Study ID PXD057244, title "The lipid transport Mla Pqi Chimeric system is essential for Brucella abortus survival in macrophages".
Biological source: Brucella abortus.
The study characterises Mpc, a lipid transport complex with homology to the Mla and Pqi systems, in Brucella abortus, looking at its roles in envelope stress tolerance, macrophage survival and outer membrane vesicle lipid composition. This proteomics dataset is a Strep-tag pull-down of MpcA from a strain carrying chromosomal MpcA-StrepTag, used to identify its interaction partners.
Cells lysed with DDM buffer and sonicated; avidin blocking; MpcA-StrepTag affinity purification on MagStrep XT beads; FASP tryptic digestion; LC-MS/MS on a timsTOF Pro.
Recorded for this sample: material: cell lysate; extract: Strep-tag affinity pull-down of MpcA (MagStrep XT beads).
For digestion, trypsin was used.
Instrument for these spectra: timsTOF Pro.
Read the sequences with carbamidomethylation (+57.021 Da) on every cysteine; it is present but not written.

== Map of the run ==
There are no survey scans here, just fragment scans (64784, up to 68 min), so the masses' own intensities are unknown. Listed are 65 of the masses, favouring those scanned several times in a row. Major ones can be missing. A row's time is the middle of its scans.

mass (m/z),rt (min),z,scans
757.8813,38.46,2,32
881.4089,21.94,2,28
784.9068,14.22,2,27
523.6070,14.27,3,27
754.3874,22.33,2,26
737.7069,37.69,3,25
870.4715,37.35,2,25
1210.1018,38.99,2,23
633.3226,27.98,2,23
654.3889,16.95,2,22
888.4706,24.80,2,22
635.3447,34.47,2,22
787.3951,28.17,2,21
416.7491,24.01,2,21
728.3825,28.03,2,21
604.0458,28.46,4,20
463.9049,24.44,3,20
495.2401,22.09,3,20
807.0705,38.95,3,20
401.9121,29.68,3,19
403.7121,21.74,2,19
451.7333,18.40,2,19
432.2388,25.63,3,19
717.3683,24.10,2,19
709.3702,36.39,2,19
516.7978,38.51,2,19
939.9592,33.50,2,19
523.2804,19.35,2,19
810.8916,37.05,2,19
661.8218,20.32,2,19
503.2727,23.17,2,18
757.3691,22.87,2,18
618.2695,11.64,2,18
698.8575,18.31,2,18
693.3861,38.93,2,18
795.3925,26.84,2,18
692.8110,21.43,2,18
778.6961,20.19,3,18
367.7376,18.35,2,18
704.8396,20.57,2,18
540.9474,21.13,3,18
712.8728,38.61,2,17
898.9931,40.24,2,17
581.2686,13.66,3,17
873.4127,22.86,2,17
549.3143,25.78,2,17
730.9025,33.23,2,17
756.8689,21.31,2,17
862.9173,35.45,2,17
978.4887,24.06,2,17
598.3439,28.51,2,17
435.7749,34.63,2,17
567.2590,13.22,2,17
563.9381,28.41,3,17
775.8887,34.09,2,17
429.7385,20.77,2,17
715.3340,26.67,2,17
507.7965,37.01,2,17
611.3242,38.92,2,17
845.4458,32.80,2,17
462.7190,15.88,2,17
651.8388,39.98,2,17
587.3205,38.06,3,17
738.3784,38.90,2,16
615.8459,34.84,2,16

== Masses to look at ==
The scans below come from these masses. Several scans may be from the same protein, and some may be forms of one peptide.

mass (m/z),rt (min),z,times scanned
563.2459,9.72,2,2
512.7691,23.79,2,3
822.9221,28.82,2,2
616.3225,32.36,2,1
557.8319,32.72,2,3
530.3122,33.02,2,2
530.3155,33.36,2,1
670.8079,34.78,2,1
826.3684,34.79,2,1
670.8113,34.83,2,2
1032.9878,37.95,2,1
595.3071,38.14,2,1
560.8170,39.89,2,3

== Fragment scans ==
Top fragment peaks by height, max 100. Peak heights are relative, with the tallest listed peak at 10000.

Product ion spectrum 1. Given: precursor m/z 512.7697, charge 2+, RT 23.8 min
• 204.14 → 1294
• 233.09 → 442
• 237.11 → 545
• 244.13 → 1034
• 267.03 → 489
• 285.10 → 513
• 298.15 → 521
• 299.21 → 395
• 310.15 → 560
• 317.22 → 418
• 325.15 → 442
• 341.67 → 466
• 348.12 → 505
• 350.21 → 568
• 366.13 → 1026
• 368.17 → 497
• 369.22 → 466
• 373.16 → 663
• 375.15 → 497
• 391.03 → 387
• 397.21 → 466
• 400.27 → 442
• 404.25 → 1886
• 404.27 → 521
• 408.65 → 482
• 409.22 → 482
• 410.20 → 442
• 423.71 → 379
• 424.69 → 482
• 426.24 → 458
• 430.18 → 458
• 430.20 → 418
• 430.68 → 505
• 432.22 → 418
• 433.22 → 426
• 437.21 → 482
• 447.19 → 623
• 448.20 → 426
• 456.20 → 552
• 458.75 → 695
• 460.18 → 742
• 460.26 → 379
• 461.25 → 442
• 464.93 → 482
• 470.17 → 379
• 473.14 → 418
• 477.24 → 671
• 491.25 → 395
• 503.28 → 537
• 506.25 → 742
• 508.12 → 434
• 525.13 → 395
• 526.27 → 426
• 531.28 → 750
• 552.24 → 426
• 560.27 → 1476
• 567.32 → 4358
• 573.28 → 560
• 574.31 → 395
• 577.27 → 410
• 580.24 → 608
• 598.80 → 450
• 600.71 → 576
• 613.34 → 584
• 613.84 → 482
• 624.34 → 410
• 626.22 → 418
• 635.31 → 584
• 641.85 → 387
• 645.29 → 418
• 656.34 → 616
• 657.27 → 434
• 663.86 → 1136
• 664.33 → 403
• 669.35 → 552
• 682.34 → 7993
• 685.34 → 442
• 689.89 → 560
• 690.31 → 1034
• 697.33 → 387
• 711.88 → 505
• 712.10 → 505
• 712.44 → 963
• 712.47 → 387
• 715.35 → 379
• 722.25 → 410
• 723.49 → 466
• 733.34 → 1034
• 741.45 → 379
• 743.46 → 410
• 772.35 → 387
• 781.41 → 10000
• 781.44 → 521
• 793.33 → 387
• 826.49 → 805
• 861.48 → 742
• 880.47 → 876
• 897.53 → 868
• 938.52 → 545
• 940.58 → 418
Matched peaks: 204.14: y2+; 244.13: b3+; 299.21: y3-H2O+; 317.22: y3+; 341.67: y6++; 348.12: DYS-H2O internal; 366.13: DYS internal; 404.25: y4+; 432.22: y8-NH3++; 567.32: y5+; 664.33: y6-H2O+; 682.34: y6+; 690.31: b7-H2O+; 781.41: y7+; 880.47: y8+
ID: SGVVDYSIGK (high)
From: Hypothetical oxidoreductase (BruAb2_0263, Q579I6)
Looks chimeric with: VLTGGVDANALQRPK (3+), giving 400.27: y3+; 712.44: y6+; 826.49: y7+; 897.53: y8+

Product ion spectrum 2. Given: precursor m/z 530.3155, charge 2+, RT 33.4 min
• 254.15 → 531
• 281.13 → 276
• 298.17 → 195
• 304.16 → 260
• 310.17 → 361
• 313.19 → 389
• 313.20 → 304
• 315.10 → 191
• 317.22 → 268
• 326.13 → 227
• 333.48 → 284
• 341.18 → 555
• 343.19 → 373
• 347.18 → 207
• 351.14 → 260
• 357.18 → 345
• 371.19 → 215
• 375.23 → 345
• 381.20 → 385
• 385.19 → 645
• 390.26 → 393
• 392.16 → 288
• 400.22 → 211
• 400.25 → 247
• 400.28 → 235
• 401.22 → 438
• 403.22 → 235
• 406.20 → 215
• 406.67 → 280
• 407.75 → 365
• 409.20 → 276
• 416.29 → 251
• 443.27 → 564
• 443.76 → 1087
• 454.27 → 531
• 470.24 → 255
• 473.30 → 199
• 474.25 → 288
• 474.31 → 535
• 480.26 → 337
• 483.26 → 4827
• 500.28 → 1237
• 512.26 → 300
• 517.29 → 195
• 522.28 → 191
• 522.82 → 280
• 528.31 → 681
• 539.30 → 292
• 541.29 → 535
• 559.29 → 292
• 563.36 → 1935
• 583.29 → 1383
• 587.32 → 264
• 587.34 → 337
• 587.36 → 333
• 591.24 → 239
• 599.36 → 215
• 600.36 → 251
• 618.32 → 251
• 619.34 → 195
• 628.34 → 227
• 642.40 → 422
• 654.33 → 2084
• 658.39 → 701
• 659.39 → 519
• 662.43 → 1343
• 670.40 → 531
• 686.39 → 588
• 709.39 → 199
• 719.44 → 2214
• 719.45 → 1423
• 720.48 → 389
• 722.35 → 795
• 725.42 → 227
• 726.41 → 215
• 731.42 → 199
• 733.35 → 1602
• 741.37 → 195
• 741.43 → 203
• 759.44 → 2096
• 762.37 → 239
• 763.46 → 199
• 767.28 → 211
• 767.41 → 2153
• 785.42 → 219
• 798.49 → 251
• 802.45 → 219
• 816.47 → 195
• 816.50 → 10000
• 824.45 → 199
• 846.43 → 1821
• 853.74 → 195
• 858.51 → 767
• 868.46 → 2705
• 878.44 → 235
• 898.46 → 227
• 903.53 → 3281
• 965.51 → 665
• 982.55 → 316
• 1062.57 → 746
Matched peaks: 254.15: PGV internal; 313.19: a4+; 317.22: y3+; 341.18: b4+; 416.29: y4+; 443.27: y9-H2O++; 563.36: y5+; 599.36: PGVFVV internal; 662.43: y6+; 719.44: y7+; 816.50: y8+; 903.53: y9+
ID: GVSPGVFVVAK (high)
From: Hypothetical oxidoreductase (BruAb2_0263, Q579I6)

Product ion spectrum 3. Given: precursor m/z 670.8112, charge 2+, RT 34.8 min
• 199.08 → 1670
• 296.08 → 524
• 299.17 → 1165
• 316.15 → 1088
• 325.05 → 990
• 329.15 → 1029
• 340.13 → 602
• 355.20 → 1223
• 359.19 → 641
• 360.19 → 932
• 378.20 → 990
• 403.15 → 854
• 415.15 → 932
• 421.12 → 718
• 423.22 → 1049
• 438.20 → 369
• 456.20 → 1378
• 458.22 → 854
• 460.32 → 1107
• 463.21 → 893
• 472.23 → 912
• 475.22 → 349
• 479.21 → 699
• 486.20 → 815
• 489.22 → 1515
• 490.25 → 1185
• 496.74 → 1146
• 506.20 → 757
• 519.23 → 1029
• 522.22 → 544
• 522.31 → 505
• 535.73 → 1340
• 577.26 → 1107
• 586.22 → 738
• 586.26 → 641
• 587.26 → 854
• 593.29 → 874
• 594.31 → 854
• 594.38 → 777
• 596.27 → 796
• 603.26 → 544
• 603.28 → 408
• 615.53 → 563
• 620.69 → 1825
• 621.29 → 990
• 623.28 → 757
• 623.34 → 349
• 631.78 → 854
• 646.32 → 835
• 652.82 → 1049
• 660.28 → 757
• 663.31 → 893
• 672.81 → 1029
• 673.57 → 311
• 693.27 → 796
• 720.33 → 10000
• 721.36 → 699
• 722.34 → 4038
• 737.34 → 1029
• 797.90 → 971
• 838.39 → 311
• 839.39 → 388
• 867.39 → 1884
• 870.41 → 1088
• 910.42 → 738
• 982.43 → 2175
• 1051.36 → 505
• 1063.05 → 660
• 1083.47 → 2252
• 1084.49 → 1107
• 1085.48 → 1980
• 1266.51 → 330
Matched peaks: 316.15: b3+; 456.20: b5-H2O+; 603.28: b6-H2O+; 621.29: b6+; 720.33: y6+; 867.39: y7+
ID: VSEASFLTDDEK (medium)
From: Portal protein (BruAb1_0607, Q57EE9), if the peptide is right

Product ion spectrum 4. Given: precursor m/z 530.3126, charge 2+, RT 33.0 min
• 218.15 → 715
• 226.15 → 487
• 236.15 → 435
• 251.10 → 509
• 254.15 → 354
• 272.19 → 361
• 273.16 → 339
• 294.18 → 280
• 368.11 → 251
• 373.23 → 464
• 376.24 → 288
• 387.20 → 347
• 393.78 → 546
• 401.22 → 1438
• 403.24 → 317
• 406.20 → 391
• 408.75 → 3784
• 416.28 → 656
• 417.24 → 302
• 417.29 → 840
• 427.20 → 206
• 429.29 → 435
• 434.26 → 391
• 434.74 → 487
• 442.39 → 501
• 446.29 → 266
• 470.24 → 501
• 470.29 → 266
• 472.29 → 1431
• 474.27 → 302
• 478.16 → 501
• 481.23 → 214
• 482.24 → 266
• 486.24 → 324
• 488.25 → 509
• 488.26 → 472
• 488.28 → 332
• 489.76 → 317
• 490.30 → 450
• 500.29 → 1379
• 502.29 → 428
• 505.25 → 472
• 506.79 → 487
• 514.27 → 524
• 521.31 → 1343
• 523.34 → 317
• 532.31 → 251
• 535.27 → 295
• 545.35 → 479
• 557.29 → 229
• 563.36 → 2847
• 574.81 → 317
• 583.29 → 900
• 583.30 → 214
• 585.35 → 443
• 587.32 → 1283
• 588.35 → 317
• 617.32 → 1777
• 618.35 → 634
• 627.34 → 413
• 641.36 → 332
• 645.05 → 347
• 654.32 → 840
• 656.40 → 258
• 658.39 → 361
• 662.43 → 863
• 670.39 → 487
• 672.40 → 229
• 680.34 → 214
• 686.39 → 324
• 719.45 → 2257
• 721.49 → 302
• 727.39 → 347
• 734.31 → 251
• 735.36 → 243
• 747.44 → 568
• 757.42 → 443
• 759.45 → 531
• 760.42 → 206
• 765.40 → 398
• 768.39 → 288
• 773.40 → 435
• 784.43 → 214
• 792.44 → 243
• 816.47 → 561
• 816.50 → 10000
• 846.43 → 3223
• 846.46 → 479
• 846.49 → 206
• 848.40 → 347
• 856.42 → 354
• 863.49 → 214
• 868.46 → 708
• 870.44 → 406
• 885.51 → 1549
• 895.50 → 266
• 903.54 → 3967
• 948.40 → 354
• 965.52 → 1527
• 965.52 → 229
The same precursor as scan 2 and at about the same time. Shared peaks include scan 2's y4+, y5+, y6+, y7+, y8+ and y9+.
Matched peaks: 218.15: y2+; 254.15: PGV internal; 401.22: PGVF internal; 408.75: y8++; 416.28: y4+; 521.31: parent-H2O++; 563.36: y5+; 662.43: y6+; 719.45: y7+; 816.50: y8+; 885.51: y9-H2O+; 895.50: b10-H2O+; 903.54: y9+
ID: GVSPGVFVVAK (high)
From: Hypothetical oxidoreductase (BruAb2_0263, Q579I6)

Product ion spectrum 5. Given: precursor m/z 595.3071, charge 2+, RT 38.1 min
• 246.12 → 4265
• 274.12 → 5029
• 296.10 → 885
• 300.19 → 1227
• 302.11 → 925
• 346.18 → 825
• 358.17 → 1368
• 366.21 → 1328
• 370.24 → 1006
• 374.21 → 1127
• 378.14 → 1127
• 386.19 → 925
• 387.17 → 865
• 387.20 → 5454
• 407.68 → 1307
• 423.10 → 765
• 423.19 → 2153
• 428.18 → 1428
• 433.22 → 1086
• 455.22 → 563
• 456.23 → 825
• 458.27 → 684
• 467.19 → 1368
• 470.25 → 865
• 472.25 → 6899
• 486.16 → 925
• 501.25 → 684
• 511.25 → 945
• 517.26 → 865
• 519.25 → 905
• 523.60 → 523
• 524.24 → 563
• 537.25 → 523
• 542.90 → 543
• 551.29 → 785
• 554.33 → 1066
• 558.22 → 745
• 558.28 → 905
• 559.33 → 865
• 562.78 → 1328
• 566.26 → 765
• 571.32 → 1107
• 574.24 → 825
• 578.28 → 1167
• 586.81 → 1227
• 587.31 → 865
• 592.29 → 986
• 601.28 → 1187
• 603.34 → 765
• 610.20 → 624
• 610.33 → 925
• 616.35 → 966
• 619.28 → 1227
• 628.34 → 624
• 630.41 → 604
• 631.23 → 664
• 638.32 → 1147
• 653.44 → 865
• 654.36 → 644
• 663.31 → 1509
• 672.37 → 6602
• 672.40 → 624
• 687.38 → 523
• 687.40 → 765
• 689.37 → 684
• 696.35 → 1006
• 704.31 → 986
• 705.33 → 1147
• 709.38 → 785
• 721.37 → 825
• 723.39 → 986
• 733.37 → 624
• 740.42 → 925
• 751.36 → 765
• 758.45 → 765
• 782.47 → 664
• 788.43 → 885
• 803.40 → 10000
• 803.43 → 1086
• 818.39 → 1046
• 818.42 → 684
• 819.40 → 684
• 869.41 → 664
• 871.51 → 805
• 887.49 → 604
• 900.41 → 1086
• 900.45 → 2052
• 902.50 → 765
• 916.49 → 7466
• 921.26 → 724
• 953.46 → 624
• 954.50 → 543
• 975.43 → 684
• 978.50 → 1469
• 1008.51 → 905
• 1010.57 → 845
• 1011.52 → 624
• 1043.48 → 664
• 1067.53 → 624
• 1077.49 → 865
Matched peaks: 246.12: a2+; 274.12: b2+; 358.17: y3-NH3+; 387.20: b3+; 455.22: y4-NH3+; 472.25: y4+; 571.32: y5+; 601.28: b5-H2O+; 619.28: b5+; 654.36: y6-H2O+; 672.37: y6+; 803.40: y7+; 916.49: y8+
ID: SWIMTVPEAR (high)
From: Hypothetical oxidoreductase (BruAb2_0263, Q579I6)

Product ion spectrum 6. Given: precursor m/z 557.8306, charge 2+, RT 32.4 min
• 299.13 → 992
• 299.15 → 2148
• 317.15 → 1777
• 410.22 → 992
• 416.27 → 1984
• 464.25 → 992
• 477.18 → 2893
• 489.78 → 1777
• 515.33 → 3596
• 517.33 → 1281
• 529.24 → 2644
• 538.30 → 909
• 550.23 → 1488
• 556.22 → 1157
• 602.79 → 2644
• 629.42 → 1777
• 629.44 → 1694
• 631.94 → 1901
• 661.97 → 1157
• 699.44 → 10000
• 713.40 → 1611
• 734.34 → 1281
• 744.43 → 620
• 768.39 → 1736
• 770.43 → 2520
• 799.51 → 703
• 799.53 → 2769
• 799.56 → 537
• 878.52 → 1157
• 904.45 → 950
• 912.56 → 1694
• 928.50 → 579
Matched peaks: 299.13: b3-H2O+; 317.15: b3+; 515.33: y5+; 699.44: y7+; 912.56: y9+
ID: TTNVALVGLAR (high)
From: Hypothetical oxidoreductase (BruAb2_0263, Q579I6)

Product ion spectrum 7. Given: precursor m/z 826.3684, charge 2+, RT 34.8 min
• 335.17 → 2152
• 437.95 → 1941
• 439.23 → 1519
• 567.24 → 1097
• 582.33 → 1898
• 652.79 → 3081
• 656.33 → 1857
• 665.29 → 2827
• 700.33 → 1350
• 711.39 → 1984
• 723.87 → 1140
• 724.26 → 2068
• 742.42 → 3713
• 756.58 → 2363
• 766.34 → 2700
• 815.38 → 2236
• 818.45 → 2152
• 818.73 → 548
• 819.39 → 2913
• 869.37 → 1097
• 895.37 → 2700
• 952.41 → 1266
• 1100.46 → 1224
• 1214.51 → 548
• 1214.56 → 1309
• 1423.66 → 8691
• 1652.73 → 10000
Matched peaks: 439.23: b4+; 665.29: y5+; 700.33: b6+; 766.34: y6+; 815.38: b7+; 869.37: b8-NH3+; 952.41: y8+; 1423.66: y12+
ID: NNPLNFDATPDDYR (fairly high)
From: Hypothetical oxidoreductase (BruAb2_0263, Q579I6)

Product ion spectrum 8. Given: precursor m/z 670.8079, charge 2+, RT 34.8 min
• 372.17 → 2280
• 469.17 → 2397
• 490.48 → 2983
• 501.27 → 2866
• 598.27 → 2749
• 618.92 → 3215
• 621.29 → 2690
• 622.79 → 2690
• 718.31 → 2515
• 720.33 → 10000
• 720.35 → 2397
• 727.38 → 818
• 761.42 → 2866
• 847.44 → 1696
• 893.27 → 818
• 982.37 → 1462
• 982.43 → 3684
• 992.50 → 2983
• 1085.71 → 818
Matched peaks: 621.29: b6+; 720.35: y6+
ID: VSEASFLTDDEK (low)
From: Portal protein (BruAb1_0607, Q57EE9), if the peptide is right

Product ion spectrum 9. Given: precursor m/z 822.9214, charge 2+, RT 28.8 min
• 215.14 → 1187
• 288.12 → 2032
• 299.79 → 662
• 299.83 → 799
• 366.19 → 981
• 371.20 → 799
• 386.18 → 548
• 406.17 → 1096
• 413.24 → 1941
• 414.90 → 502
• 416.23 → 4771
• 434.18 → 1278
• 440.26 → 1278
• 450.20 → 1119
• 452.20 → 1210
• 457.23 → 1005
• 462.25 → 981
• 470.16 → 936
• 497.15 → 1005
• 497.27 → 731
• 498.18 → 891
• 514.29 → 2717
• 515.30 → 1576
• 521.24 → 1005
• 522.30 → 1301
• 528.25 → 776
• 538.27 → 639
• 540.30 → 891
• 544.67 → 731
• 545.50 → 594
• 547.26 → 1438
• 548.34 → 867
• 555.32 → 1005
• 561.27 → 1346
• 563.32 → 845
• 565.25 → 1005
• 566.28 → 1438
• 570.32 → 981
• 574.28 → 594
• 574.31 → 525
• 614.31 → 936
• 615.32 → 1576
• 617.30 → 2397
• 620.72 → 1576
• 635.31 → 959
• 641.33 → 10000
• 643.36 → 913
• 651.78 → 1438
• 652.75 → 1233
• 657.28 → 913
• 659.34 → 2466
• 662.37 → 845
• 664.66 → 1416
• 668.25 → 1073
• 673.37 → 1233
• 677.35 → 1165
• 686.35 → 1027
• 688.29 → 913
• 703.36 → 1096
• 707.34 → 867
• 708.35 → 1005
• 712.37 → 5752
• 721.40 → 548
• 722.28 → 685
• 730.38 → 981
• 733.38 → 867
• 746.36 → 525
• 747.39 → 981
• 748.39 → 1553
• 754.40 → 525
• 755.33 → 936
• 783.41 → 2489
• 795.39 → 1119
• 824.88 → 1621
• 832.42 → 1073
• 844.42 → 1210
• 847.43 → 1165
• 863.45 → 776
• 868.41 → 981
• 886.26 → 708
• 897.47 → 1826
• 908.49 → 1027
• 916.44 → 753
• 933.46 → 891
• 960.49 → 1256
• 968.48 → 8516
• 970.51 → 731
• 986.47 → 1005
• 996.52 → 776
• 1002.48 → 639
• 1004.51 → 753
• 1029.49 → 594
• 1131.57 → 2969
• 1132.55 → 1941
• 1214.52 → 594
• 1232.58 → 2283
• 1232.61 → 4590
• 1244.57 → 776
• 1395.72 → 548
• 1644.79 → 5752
Matched peaks: 413.24: b4+; 416.23: y4+; 514.29: b5+; 566.28: y11++; 641.33: y6+; 659.34: b6-H2O+; 677.35: b6+; 712.37: y7+; 730.38: b7-H2O+; 748.39: b7+; 783.41: y8+; 844.42: b8-H2O+; 897.47: y9+; 916.44: b9-NH3+; 933.46: b9+; 968.48: y10+; 1004.51: b10+; 1131.57: y11+; 1232.61: y12+
ID: GELITYANAAPQPGSR (high)
From: Hypothetical oxidoreductase (BruAb2_0263, Q579I6)

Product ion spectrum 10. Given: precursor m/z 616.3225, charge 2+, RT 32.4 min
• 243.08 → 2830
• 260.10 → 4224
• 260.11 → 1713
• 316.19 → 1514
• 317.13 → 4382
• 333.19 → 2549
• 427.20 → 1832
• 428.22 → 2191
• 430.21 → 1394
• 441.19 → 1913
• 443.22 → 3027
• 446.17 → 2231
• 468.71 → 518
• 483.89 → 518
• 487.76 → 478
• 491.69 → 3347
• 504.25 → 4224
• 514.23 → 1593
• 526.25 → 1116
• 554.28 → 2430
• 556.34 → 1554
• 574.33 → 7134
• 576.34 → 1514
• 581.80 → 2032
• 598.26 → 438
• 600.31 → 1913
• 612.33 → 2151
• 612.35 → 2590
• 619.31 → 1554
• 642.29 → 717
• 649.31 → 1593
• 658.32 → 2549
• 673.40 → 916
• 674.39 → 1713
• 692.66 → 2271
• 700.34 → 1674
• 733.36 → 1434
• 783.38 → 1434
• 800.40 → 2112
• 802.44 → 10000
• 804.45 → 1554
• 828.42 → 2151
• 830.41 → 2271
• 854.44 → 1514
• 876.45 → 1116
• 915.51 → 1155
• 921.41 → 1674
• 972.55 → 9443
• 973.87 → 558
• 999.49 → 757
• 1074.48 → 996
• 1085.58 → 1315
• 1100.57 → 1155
Matched peaks: 243.08: b2-NH3+; 260.10: b2+; 317.13: b3+; 333.19: y3+; 428.22: QGIE internal; 430.21: b4+; 574.33: y6+; 658.32: b6+; 673.40: y7+; 802.44: y8+; 972.55: y10+
ID: MQGIEVGALSAR (fairly high)
From: Hypothetical oxidoreductase (BruAb2_0263, Q579I6)

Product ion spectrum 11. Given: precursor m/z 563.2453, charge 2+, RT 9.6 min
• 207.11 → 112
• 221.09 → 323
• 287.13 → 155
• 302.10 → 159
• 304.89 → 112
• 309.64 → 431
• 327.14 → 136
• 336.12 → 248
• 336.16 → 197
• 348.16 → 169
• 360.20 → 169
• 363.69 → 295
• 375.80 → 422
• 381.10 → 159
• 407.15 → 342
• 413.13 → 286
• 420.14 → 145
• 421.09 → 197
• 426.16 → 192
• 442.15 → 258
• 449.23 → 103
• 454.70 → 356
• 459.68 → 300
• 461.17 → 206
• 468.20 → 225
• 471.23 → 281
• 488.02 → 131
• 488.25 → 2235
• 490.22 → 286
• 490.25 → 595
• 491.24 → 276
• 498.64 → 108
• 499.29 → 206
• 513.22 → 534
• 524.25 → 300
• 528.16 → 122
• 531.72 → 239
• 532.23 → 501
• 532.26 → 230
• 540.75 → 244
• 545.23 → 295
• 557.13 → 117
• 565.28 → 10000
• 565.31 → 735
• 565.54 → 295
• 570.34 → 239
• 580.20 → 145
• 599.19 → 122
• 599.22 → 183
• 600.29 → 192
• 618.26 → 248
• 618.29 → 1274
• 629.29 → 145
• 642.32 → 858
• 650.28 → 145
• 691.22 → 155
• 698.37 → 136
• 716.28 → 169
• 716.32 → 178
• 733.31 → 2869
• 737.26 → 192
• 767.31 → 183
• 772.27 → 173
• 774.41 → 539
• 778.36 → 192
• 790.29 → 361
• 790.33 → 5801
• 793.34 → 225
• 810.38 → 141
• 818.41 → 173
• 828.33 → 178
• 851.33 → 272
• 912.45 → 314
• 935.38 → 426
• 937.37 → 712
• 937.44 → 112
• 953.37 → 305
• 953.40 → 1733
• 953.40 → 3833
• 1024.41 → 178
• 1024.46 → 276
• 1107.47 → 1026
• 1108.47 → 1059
Matched peaks: 309.64: y5++; 336.12: YGD internal; 336.16: b3+; 360.20: y3+; 468.20: y8-H2O++; 471.23: y4-H2O+; 618.29: y5+; 716.28: y6-NH3+; 733.31: y6+; 790.33: y7+; 953.40: y8+
ID: TAYGDEENAR (high)
From: Hypothetical oxidoreductase (BruAb2_0263, Q579I6)

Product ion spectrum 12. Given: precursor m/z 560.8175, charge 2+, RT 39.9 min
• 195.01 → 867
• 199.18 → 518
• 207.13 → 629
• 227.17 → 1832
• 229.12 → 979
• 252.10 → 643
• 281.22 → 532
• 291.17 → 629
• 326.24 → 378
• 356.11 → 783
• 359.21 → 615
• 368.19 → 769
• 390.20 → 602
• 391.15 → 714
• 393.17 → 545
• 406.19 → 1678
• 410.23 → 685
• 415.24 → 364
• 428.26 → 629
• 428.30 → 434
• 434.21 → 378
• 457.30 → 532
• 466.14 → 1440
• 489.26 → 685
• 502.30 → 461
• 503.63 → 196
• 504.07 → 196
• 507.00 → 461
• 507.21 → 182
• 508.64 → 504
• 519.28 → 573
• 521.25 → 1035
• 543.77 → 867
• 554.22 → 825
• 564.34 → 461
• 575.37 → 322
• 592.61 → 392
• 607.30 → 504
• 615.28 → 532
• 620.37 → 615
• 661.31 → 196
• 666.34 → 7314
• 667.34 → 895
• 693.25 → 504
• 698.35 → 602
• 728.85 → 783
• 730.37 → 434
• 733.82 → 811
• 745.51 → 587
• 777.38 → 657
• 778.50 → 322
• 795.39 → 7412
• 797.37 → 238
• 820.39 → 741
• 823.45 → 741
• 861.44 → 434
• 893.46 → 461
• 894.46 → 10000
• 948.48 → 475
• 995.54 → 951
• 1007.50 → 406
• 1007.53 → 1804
Matched peaks: 199.18: a2+; 227.17: b2+; 229.12: VE internal; 291.17: y3+; 326.24: b3+; 390.20: EFI internal; 406.19: y4+; 519.28: y5+; 666.34: y6+; 777.38: y7-H2O+; 795.39: y7+; 894.46: y8+; 1007.53: y9+
ID: LLVEFIDGSK (high)
From: Hypothetical oxidoreductase (BruAb2_0263, Q579I6)

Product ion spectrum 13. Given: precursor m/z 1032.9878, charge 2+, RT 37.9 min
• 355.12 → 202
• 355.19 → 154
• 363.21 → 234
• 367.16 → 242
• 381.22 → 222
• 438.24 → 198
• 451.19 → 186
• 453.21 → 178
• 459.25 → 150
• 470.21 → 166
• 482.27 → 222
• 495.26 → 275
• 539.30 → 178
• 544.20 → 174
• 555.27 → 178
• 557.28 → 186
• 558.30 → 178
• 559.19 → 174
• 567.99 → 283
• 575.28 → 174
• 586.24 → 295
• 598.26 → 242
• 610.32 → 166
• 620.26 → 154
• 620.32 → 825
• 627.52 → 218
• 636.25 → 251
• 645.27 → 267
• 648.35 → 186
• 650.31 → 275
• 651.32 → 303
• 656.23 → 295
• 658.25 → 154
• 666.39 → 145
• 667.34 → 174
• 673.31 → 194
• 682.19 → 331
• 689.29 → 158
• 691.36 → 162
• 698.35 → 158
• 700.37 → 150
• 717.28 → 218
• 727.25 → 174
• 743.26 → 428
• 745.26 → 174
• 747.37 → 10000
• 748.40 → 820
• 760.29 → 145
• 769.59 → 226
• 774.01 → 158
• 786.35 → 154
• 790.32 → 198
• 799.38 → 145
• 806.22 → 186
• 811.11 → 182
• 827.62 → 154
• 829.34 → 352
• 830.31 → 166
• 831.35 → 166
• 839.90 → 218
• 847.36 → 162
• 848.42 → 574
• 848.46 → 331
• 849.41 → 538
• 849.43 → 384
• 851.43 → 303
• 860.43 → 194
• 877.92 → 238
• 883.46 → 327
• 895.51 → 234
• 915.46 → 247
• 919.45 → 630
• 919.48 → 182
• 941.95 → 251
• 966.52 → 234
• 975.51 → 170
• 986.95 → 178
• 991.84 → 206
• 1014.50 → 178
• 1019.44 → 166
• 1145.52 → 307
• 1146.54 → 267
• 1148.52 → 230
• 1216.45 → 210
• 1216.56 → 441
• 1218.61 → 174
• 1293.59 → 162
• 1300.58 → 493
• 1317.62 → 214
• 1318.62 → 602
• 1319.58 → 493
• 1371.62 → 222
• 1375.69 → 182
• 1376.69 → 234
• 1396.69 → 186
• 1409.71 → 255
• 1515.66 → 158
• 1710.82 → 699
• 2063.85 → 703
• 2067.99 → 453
Matched peaks: none made
ID: unidentified

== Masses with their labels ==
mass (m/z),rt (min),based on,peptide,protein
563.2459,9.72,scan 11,TAYGDEENAR,Hypothetical oxidoreductase (Q579I6)
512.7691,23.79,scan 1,SGVVDYSIGK,Hypothetical oxidoreductase (Q579I6)
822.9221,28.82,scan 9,GELITYANAAPQPGSR,Hypothetical oxidoreductase (Q579I6)
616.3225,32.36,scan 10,MQGIEVGALSAR,Hypothetical oxidoreductase (Q579I6)
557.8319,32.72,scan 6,TTNVALVGLAR,Hypothetical oxidoreductase (Q579I6)
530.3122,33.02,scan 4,GVSPGVFVVAK,Hypothetical oxidoreductase (Q579I6)
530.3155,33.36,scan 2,GVSPGVFVVAK,Hypothetical oxidoreductase (Q579I6)
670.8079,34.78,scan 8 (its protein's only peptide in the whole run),VSEASFLTDDEK (uncertain),"Portal protein (Q57EE9), if the peptide is right (rests on one peptide)"
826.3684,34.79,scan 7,NNPLNFDATPDDYR,Hypothetical oxidoreductase (Q579I6)
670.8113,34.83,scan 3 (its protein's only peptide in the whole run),VSEASFLTDDEK (uncertain),"Portal protein (Q57EE9), if the peptide is right (rests on one peptide)"
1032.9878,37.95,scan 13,not assigned,-
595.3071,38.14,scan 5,SWIMTVPEAR,Hypothetical oxidoreductase (Q579I6)
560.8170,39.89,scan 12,LLVEFIDGSK,Hypothetical oxidoreductase (Q579I6)

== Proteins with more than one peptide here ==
- Scans 1, 2, 4, 5, 6, 7, 9, 10, 11 and 12: 9 peptides of Hypothetical oxidoreductase (BruAb2_0263, Q579I6). These scans cover residues 2-12, 45-56, 67-76, 194-207, 219-228, 275-295, 378-387 and 409-424 of its 438 residues.